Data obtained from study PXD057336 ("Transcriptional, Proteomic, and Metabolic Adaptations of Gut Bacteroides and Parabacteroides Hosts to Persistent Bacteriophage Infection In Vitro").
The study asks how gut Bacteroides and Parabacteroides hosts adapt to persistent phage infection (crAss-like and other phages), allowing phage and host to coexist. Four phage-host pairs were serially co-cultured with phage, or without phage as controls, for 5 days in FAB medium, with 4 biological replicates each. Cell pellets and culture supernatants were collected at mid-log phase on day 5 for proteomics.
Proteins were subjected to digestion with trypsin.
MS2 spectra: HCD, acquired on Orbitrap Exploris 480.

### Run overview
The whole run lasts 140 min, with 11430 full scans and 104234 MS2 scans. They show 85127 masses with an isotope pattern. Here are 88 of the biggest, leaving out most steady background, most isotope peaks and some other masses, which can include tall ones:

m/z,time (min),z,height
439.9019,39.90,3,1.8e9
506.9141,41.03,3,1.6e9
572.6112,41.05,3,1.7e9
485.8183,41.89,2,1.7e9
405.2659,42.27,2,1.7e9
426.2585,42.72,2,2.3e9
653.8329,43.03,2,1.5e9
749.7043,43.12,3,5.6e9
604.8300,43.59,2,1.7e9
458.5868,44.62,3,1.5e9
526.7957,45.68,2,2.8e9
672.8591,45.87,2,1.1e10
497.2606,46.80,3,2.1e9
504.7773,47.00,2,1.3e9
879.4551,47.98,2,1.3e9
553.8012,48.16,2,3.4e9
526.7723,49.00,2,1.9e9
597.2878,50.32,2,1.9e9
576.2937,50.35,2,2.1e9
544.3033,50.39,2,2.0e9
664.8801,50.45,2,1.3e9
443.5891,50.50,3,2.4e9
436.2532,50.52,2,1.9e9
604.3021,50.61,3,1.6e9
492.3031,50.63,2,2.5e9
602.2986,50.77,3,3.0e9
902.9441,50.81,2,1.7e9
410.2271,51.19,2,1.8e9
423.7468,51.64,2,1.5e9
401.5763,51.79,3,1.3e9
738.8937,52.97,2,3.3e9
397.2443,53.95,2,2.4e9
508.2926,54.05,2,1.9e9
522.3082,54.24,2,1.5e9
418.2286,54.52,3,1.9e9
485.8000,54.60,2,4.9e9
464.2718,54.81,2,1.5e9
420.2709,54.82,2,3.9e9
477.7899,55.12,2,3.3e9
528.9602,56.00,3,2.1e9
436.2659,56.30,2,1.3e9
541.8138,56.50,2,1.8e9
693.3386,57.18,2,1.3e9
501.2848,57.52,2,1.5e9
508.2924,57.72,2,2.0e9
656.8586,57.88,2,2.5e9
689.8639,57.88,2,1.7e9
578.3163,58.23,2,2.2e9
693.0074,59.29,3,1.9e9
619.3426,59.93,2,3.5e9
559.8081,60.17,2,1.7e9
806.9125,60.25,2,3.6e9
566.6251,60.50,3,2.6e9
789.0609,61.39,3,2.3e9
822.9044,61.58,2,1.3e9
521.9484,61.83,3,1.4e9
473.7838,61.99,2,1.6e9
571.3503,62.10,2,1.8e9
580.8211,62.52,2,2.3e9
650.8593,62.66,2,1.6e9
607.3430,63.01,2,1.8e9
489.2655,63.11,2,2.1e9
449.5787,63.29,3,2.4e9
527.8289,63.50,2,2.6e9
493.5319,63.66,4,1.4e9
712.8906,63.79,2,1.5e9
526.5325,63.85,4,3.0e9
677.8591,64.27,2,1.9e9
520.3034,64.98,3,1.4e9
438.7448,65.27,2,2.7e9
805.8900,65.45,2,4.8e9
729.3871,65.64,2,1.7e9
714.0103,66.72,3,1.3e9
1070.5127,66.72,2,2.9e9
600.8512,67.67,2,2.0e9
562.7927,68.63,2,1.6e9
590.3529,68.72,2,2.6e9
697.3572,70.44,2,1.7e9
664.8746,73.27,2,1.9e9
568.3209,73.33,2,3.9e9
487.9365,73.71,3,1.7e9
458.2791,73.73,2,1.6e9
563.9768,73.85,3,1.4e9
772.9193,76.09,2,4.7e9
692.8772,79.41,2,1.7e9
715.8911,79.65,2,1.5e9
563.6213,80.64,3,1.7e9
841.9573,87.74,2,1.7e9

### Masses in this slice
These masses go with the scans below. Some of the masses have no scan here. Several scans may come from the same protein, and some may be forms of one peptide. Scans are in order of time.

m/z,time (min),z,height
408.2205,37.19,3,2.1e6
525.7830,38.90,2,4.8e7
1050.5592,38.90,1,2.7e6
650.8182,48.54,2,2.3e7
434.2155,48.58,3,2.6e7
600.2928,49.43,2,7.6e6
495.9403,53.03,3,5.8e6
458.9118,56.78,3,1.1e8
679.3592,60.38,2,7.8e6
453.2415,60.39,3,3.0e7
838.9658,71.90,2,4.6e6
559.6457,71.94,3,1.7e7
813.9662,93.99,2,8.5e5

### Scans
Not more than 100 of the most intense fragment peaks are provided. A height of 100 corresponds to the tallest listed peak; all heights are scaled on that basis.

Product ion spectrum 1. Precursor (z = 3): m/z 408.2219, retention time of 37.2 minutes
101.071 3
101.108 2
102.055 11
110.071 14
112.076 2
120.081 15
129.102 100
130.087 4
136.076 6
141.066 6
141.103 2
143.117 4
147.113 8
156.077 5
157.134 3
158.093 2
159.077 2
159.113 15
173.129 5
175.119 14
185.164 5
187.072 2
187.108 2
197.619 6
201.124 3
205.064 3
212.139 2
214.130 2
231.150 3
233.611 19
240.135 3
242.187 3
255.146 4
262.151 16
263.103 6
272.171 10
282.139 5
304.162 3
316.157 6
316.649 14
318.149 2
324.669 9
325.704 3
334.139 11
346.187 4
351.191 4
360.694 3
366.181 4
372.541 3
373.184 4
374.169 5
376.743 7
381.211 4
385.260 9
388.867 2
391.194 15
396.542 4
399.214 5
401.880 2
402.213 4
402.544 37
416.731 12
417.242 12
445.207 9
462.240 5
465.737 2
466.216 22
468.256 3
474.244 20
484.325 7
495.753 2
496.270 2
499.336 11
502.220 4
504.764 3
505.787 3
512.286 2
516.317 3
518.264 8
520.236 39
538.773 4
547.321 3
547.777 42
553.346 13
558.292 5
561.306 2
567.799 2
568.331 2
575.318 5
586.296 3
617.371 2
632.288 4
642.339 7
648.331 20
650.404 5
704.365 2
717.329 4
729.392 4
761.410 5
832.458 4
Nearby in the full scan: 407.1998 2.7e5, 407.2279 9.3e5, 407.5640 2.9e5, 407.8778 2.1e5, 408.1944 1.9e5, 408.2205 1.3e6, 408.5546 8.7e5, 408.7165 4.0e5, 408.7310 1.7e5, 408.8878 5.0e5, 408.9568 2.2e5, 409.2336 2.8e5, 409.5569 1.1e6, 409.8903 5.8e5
Ranked matches: {"KFDALKEESR": "90%"}
Protein: Cobyrinate a,c-diamide synthase (DWX27_09440, A0A415AQB7, Bacteroides intestinalis)
Fragment matches:
ion	m/z
y1	175.119
y2	262.151
y4	520.236
y5	648.331
y5 2+	324.669
y6	761.410
y6 2+	381.211
y8 2+	474.244
y9 2+	547.777
b3	391.194
b5	575.318
b7	832.458
b7 2+	416.731
y1-NH3	158.093
y5-NH3 2+	316.157
y9-H2O 2+	538.773
b3-H2O	373.184
b3-NH3	374.169
b4-NH3	445.207
b5-NH3	558.292
a1	101.108
a5	547.321
p-H2O 3+	402.213
p-NH3 3+	402.544
int. FDA	334.139
Imm-E	102.055
Imm-F	120.081

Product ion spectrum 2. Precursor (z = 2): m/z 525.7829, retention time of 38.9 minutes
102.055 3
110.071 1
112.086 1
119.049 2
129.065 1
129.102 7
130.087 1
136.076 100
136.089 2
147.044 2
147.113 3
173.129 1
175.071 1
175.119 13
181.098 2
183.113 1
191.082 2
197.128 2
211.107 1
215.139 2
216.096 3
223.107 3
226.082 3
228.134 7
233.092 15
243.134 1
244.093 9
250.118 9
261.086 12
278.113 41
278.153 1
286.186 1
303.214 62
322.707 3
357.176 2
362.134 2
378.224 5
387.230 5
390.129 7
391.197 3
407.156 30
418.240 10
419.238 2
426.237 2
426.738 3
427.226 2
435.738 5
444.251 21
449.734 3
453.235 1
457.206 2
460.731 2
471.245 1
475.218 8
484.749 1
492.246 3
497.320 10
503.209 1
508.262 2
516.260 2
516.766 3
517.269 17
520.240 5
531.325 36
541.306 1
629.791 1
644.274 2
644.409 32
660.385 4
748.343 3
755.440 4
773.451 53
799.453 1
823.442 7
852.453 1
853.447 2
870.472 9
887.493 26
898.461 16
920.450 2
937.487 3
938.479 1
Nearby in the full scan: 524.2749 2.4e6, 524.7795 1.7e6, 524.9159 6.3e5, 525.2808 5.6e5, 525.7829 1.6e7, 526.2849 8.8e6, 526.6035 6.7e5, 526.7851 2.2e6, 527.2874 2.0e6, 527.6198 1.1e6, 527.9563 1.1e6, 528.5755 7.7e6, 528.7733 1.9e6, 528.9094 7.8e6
Ranked matches: {"YNEILDKR": "99%"}
Protein: chorismate mutase (aroF_2, A0A6N2XJQ2, Bacteroides intestinalis)
Fragment matches:
ion	m/z
y1	175.119
y2	303.214
y3	418.240
y4	531.325
y5	644.409
y5 2+	322.707
y6	773.451
y6 2+	387.230
y7	887.493
y7 2+	444.251
b2	278.113
b3	407.156
b4	520.240
b6	748.343
y2-NH3	286.186
y6-H2O	755.440
y6-H2O 2+	378.224
y7-NH3	870.472
y7-NH3 2+	435.738
b2-NH3	261.086
b3-NH3	390.129
b4-NH3	503.209
a2	250.118
a4	492.246
p-NH3 2+	517.269
int. EI-CO	215.139
int. NE-CO	216.096
int. NE-H2O	226.082
int. EI	243.134
int. NE	244.093
int. NEI	357.176
int. EILD	471.245
Imm-E	102.055
Imm-R-NH3	112.086
Imm-Y	136.076
Looks chimeric with: INYYPPRK/2 at m/z 525.79, with y1 147.113, b2 228.134, b3 391.197, y4 497.320, y5 660.385, y6 823.442, y7 937.487

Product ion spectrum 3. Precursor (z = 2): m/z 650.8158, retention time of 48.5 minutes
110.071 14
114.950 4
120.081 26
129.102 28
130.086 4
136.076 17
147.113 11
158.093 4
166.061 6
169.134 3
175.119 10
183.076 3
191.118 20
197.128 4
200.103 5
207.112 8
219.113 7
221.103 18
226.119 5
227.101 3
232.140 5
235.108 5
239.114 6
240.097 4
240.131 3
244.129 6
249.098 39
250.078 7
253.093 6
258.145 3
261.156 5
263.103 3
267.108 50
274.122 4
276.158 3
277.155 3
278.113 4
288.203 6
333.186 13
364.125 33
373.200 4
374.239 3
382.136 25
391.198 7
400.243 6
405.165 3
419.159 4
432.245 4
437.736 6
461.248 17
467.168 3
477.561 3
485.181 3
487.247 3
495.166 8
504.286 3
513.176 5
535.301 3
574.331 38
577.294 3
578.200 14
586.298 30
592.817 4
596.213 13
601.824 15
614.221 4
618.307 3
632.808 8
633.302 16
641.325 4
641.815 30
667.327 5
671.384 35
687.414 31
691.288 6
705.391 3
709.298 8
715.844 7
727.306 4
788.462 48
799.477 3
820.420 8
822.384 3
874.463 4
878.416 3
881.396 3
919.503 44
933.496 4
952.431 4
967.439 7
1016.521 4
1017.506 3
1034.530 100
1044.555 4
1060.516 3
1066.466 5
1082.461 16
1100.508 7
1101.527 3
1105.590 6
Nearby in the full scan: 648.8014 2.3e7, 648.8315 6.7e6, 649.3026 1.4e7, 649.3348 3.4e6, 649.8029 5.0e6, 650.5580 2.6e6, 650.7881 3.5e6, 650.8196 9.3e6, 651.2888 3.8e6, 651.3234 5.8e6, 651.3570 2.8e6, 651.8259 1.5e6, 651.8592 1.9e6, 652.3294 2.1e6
Ranked matches: {"EHDMTILQTGR": "90%"}
Protein: chorismate mutase (aroF_2, A0A6N2XJQ2, Bacteroides intestinalis)
Fragment matches:
ion	m/z
y1	175.119
y2	232.140
y3	333.186
y4	461.248
y5	574.331
y6	687.414
y7	788.462
y8	919.503
y9	1034.530
y10 2+	586.298
b2	267.108
b3	382.136
b4	513.176
b5	614.221
b6	727.306
y1-NH3	158.093
y9-H2O	1016.521
y9-NH3	1017.506
y10-H2O 2+	577.294
b2-H2O	249.098
b3-H2O	364.125
b4-H2O	495.166
b5-H2O	596.213
b6-H2O	709.298
b7-H2O	822.384
a2	239.114
a4	485.181
p-H2O 2+	641.815
int. HD	253.093
Imm-H	110.071

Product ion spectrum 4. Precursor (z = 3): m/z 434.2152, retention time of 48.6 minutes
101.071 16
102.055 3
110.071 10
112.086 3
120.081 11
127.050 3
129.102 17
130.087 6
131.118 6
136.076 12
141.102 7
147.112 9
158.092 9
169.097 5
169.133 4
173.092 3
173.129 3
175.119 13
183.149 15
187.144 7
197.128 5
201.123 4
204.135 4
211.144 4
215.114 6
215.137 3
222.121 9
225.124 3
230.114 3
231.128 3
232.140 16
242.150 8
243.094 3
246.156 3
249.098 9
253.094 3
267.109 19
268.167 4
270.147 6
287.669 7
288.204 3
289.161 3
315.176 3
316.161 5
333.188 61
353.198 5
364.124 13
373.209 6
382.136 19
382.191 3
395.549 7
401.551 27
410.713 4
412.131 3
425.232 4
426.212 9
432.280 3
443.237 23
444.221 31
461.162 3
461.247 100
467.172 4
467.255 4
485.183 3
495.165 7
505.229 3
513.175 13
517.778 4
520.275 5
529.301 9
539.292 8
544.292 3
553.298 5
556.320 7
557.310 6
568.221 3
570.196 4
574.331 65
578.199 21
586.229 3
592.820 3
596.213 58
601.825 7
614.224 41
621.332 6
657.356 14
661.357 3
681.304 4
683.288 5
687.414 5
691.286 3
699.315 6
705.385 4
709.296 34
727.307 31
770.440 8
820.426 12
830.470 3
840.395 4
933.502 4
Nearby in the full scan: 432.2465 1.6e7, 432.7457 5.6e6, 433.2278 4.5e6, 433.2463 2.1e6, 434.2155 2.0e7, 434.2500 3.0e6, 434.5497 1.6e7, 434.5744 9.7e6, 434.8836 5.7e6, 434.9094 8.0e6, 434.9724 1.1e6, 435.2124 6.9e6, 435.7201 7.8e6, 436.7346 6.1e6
Same neutral mass as scan 3, in a different charge state and at about the same time. Recurring here: scan 3's b5, b6, y1, y2, y3, y4, y5 and y6.
Ranked matches: {"EHDMTILQTGR": "99%"}
Protein: chorismate mutase (aroF_2, A0A6N2XJQ2, Bacteroides intestinalis)
Fragment matches:
ion	m/z
y1	175.119
y2	232.140
y3	333.188
y4	461.247
y4 2+	231.128
y5	574.331
y5 2+	287.669
y6	687.414
b2	267.109
b3	382.136
b4	513.175
b5	614.224
b6	727.307
b7	840.395
y1-NH3	158.092
y2-NH3	215.114
y3-H2O	315.176
y3-NH3	316.161
y4-H2O	443.237
y4-NH3	444.221
y4-H2O 2+	222.121
y5-H2O	556.320
b2-H2O	249.098
b3-H2O	364.124
b4-H2O	495.165
b5-H2O	596.213
b6-H2O	709.296
a1	102.055
a4	485.183
a5	586.229
a6	699.315
int. TI-CO	187.144
int. TI-H2O	197.128
int. TI	215.137
int. QT	230.114
int. LQ	242.150
int. HD	253.094
Imm-Q	101.071
Imm-H	110.071
Imm-R-NH3	112.086

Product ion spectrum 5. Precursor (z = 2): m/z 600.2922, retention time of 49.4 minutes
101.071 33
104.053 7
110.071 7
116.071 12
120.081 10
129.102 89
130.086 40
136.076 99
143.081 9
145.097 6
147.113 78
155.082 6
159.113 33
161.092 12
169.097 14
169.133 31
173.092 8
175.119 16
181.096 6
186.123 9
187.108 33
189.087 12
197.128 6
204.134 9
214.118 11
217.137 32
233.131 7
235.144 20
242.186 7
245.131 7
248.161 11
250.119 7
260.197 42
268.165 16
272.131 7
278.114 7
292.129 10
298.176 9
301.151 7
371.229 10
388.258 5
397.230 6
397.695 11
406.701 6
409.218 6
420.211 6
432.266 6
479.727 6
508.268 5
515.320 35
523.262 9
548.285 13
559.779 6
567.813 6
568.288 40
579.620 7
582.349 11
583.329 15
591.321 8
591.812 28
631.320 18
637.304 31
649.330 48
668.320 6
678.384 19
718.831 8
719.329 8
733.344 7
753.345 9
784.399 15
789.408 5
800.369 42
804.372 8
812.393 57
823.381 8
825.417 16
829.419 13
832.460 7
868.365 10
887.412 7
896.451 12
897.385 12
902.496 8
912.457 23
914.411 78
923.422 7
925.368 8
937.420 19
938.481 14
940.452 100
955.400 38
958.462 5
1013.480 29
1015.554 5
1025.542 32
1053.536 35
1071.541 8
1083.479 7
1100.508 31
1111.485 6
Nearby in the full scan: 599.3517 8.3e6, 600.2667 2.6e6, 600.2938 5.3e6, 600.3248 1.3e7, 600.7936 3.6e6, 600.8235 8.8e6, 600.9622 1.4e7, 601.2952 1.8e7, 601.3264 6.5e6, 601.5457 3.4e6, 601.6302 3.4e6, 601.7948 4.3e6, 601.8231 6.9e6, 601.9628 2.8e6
Ranked matches: {"VSVNYNNSFR": "99%"}
Protein: TonB-dependent receptor plug domain protein (HMPREF2531_05087, A0A139KNM2, Bacteroides intestinalis)
Fragment matches:
ion	m/z
y1	175.119
y3	409.218
y4	523.262
y5	637.304
y6	800.369
y7	914.411
y8	1013.480
y9	1100.508
b2	187.108
y7-NH3	897.385
y9-NH3	1083.479
b2-H2O	169.097
b3-H2O	268.165
a2	159.113
int. SVN	301.151
Imm-F	120.081
Imm-Y	136.076
Looks chimeric with: RDLYTYQLK/2 at m/z 600.32, with y1 147.113, y2 260.197, y3 388.258, b4 548.285, b5 649.330, b6 812.393, b7 940.452, b8 1053.536

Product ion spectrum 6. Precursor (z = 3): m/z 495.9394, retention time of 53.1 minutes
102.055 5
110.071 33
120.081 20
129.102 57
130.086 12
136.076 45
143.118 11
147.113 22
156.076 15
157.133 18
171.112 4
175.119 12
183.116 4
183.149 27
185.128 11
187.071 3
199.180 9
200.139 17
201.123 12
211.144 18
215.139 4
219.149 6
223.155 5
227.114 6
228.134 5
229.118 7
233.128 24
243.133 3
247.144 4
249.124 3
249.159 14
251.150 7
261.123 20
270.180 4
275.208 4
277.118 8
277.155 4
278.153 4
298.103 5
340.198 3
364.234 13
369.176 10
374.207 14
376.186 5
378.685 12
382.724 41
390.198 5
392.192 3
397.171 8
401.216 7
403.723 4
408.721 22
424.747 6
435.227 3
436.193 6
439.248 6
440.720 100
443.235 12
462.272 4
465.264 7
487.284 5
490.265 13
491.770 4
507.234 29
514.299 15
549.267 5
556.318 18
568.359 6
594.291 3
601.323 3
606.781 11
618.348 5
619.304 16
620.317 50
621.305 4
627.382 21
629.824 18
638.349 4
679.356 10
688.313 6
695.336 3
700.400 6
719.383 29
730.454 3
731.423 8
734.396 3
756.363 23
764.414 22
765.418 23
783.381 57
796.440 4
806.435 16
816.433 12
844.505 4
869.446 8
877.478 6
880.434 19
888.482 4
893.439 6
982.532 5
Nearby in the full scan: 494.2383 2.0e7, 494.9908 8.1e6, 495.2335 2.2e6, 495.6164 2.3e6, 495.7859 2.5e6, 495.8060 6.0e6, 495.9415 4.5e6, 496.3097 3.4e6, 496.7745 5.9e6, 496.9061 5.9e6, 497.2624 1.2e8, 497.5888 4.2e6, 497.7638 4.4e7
Ranked matches: {"KVFELIHEESVR": "99%"}
Protein: chorismate mutase (aroF_2, A0A6N2XJQ2, Bacteroides intestinalis)
Fragment matches:
ion	m/z
y1	175.119
y4	490.265
y5	619.304
y6	756.363
y6 2+	378.685
y7	869.446
y7 2+	435.227
y8	982.532
y8 2+	491.770
y10 2+	629.824
y11 2+	679.356
b6	730.454
b2-NH3	211.144
Imm-E	102.055
Imm-H	110.071
Imm-F	120.081

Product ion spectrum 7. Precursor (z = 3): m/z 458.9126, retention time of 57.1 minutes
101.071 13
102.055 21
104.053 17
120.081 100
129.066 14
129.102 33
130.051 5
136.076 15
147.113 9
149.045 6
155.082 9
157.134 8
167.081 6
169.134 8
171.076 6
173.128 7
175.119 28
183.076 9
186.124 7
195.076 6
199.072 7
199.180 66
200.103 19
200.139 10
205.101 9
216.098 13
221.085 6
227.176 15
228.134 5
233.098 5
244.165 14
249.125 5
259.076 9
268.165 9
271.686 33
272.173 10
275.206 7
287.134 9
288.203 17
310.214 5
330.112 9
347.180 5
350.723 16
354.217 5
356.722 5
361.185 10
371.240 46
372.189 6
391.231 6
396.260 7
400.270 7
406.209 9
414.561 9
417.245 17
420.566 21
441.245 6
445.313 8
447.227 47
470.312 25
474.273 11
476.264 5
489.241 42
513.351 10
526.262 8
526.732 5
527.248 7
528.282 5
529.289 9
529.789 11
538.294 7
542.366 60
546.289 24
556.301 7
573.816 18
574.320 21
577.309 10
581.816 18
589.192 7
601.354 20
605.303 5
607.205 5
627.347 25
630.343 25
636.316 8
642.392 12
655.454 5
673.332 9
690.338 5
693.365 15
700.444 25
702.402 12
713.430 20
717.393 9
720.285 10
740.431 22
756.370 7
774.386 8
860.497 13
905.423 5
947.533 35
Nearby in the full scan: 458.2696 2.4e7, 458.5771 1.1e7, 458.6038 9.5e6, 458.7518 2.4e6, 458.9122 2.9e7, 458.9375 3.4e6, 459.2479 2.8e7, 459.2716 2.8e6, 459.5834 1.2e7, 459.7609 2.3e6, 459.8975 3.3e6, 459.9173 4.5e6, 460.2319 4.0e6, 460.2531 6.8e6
Ranked matches: {"GAKDPGFTMVPVR": "99%"}
Protein: SsrA-binding protein (smpB, A0A4Q5H8Q6, Bacteroides intestinalis)
Fragment matches:
ion	m/z
y1	175.119
y3	371.240
y3 2+	186.124
y4	470.312
y5	601.354
y6	702.402
b2	129.066
b4	372.189
b6	526.262
b7	673.332
b8	774.386
b9	905.423
y3-NH3	354.217
b3-H2O 2+	120.081
b8-H2O	756.370
a2	101.071
Imm-M	104.053

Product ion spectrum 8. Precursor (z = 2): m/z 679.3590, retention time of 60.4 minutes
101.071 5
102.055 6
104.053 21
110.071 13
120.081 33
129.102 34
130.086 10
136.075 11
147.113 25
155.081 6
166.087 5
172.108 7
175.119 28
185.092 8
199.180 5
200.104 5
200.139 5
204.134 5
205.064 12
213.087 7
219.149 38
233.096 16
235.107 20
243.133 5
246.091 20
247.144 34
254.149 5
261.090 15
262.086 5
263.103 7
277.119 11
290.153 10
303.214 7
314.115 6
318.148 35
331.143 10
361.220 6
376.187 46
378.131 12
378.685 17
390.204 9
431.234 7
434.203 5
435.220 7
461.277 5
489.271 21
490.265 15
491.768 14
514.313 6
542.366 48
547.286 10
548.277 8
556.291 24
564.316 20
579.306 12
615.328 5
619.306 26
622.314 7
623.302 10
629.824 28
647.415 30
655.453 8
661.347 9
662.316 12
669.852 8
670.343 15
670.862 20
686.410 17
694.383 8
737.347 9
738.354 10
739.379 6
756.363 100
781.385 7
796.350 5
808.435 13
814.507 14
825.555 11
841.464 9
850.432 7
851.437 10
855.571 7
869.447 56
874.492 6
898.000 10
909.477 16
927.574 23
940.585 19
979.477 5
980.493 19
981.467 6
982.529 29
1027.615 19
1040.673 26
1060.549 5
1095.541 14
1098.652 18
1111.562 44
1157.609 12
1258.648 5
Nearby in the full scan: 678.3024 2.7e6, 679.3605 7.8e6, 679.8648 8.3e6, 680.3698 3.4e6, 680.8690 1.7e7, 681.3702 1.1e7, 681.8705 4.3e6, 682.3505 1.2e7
Relative to scan 6, this peptide measures about 128.09 Da lighter. Recurring here: that scan's y4, y5, y6, y6 2+, y7, y8, y8 2+ and y10 2+.
Ranked matches: {"VFELIHEESVR": "99%"}
Protein: chorismate mutase (aroF_2, A0A6N2XJQ2, Bacteroides intestinalis)
Fragment matches:
ion	m/z
y1	175.119
y3	361.220
y4	490.265
y5	619.306
y6	756.363
y6 2+	378.685
y7	869.447
y8	982.529
y8 2+	491.768
y9 2+	556.291
y10	1258.648
y10 2+	629.824
b2	247.144
b3	376.187
b4	489.271
y6-H2O	738.354
y7-H2O	851.437
y9-H2O 2+	547.286
a2	219.149
a4	461.277
int. EL	243.133
int. FE	277.119
int. FEL	390.204
Imm-E	102.055
Imm-H	110.071
Imm-F	120.081
Looks chimeric with: MNMEINPSEYK/2 at m/z 678.30, with y1 147.113, b2 246.091, y5 623.302, y6 737.347, y7 850.432, y8 979.477

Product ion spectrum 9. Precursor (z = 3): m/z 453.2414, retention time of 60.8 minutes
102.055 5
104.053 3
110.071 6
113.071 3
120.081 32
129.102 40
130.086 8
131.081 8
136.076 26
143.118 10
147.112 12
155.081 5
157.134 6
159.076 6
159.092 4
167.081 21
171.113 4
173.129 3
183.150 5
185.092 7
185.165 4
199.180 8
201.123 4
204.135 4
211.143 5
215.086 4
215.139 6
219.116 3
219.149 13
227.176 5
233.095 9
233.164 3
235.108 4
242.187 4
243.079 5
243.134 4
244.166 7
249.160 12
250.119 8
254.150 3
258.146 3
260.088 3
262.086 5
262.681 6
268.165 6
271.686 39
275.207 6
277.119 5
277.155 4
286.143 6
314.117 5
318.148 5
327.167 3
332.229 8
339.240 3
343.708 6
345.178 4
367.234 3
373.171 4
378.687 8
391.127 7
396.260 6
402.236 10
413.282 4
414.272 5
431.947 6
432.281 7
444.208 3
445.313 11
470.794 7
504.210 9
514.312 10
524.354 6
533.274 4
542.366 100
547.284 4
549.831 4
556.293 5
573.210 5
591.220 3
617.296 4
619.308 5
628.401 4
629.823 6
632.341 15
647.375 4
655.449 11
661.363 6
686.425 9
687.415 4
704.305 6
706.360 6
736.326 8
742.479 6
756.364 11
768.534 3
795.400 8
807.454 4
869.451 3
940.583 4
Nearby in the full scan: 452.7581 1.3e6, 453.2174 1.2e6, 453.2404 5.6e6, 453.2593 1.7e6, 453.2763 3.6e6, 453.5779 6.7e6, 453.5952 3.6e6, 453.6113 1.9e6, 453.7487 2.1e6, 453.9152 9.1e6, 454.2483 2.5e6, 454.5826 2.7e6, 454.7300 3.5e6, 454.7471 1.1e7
The same neutral mass as scan 8, at another charge and at about the same time. Shared peaks include scan 8's y5, y6, y6 2+, y7, y9 2+ and y10 2+.
Ranked matches: {"VFELIHEESVR": "90%"}
Protein: chorismate mutase (aroF_2, A0A6N2XJQ2, Bacteroides intestinalis)
Fragment matches:
ion	m/z
y5	619.308
y6	756.364
y6 2+	378.687
y7	869.451
y9 2+	556.293
y10 2+	629.823
y9-H2O 2+	547.284
a2	219.149
Imm-E	102.055
Imm-H	110.071
Imm-F	120.081
Looks chimeric with: NM[Oxidation]EIISIPLKGK/3 at m/z 453.60, with y1 147.112, y2 204.135, b2 262.086, y3 332.229, b3 391.127, y4 445.313, b4 504.210, y5 542.366, b5 617.296, y6 655.449

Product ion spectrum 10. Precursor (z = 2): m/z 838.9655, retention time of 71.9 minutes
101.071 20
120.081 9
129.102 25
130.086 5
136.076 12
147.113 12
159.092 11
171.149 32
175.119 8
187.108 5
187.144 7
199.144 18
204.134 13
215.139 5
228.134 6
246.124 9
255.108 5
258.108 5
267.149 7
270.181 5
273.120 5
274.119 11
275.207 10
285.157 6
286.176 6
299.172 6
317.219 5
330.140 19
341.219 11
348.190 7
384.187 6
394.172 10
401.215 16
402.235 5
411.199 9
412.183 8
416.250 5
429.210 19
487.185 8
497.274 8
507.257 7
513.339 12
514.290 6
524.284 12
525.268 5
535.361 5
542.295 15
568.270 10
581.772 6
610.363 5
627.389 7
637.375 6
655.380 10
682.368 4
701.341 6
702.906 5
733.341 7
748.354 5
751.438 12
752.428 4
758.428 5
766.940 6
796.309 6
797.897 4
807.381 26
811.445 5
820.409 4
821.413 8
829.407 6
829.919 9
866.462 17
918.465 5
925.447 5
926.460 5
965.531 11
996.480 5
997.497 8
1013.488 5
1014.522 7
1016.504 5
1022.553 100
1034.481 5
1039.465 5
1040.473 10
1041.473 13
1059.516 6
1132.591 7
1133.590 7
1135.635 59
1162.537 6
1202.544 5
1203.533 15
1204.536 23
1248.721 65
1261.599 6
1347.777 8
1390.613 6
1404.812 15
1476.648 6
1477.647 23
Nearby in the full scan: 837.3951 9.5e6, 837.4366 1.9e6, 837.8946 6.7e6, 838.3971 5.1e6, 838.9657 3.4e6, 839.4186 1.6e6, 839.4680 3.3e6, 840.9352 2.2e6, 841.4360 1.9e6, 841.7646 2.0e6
Ranked matches: {"GSQGVLLGVDSEFIKK": "99%"}
Protein: chorismate mutase (aroF_2, A0A6N2XJQ2, Bacteroides intestinalis)
Fragment matches:
ion	m/z
y1	147.113
y2	275.207
y4	535.361
y6	751.438
y7	866.462
y8	965.531
y9	1022.553
y10	1135.635
y11	1248.721
y12	1347.777
y13	1404.812
y13 2+	702.906
y14 2+	766.940
b3	273.120
b4	330.140
b5	429.210
b6	542.295
b7	655.380
y1-H2O	129.102
y1-NH3	130.086
y14-NH3 2+	758.428
b3-H2O	255.108
b5-H2O	411.199
b5-NH3	412.183
b6-H2O	524.284
b6-NH3	525.268
a5	401.215
int. GVL	270.181
int. QGV	285.157
Imm-Q	101.071
Imm-F	120.081
Looks chimeric with: VVSWYDNEIGYSNK/2 at m/z 837.39, with b2 199.144, b3 286.176, y3 348.190, y5 568.270, y9 1039.465

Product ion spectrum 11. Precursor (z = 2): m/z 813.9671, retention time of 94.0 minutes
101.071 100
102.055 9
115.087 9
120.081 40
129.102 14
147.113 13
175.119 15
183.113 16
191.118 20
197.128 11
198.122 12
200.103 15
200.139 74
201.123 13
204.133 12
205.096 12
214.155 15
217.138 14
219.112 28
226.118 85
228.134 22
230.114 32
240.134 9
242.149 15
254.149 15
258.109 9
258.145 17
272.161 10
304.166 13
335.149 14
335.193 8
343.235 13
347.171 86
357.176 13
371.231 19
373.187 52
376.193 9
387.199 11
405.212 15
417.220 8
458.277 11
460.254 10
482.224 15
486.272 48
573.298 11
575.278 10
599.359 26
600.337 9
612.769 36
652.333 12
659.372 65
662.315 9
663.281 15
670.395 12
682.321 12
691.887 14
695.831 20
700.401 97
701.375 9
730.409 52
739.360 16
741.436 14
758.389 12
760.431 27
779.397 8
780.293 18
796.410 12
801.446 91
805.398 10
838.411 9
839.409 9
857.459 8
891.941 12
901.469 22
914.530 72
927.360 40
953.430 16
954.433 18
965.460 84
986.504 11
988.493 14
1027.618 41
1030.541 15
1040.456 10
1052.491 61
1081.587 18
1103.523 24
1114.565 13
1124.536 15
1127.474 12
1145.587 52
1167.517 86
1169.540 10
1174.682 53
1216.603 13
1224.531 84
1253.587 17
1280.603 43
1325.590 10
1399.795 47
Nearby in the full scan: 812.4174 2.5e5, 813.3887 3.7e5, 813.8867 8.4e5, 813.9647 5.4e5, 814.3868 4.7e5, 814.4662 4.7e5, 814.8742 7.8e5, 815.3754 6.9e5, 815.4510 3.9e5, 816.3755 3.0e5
Ranked matches: {"NIPQFLIAAPTSGIGK": "99%"}
Protein: Cobyrinate a,c-diamide synthase (DWX27_09440, A0A415AQB7, Bacteroides intestinalis)
Fragment matches:
ion	m/z
y1	147.113
y2	204.133
y7	659.372
y8	730.409
y9	801.446
y10	914.530
y11	1027.618
y12	1174.682
y14	1399.795
y14 2+	700.401
b2	228.134
y1-H2O	129.102
y14-NH3 2+	691.887
a2	200.139
int. AAP	240.134
int. SGI	258.145
int. APTS	357.176
int. PQF	373.187
int. IPQF	486.272
int. PQFLI	599.359
int. PQFLIA	670.395
Imm-Q	101.071
Imm-F	120.081
Looks chimeric with: FAQIDSPESGIM[Oxidation]TSK/2 at m/z 813.89, with b2 219.112, y3 335.193, b3 347.171, b4 460.254, y4 482.224, b5 575.278, y6 652.333, b6 662.315, y7 739.360, y9 965.460, y10 1052.491, y11 1167.517, y12 1280.603

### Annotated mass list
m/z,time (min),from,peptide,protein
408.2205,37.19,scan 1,KFDALKEESR,"Cobyrinate a,c-diamide synthase (A0A415AQB7)"
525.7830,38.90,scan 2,YNEILDKR,chorismate mutase (A0A6N2XJQ2)
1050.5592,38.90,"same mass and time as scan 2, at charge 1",YNEILDKR,chorismate mutase (A0A6N2XJQ2)
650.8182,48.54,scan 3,EHDMTILQTGR,chorismate mutase (A0A6N2XJQ2)
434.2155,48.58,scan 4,EHDMTILQTGR,chorismate mutase (A0A6N2XJQ2)
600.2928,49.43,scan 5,VSVNYNNSFR,TonB-dependent receptor plug domain protein (A0A139KNM2)
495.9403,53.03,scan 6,KVFELIHEESVR,chorismate mutase (A0A6N2XJQ2)
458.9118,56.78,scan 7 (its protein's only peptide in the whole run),GAKDPGFTMVPVR,smpB (rests on one peptide)
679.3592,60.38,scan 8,VFELIHEESVR,chorismate mutase (A0A6N2XJQ2)
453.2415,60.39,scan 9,VFELIHEESVR,chorismate mutase (A0A6N2XJQ2)
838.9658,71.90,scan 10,GSQGVLLGVDSEFIKK,chorismate mutase (A0A6N2XJQ2)
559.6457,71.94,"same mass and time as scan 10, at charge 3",GSQGVLLGVDSEFIKK,chorismate mutase (A0A6N2XJQ2)
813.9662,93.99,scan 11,NIPQFLIAAPTSGIGK,"Cobyrinate a,c-diamide synthase (A0A415AQB7)"

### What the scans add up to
- Scans 1 and 11: 2 peptides of Cobyrinate a,c-diamide synthase (DWX27_09440, A0A415AQB7, Bacteroides intestinalis). These scans cover residues 4-19 and 180-189 of its 445 residues.
- Scans 2, 3, 4, 6, 8, 9 and 10: 5 peptides of chorismate mutase (aroF_2, A0A6N2XJQ2, Bacteroides intestinalis). These scans cover residues 302-347 of its 355 residues.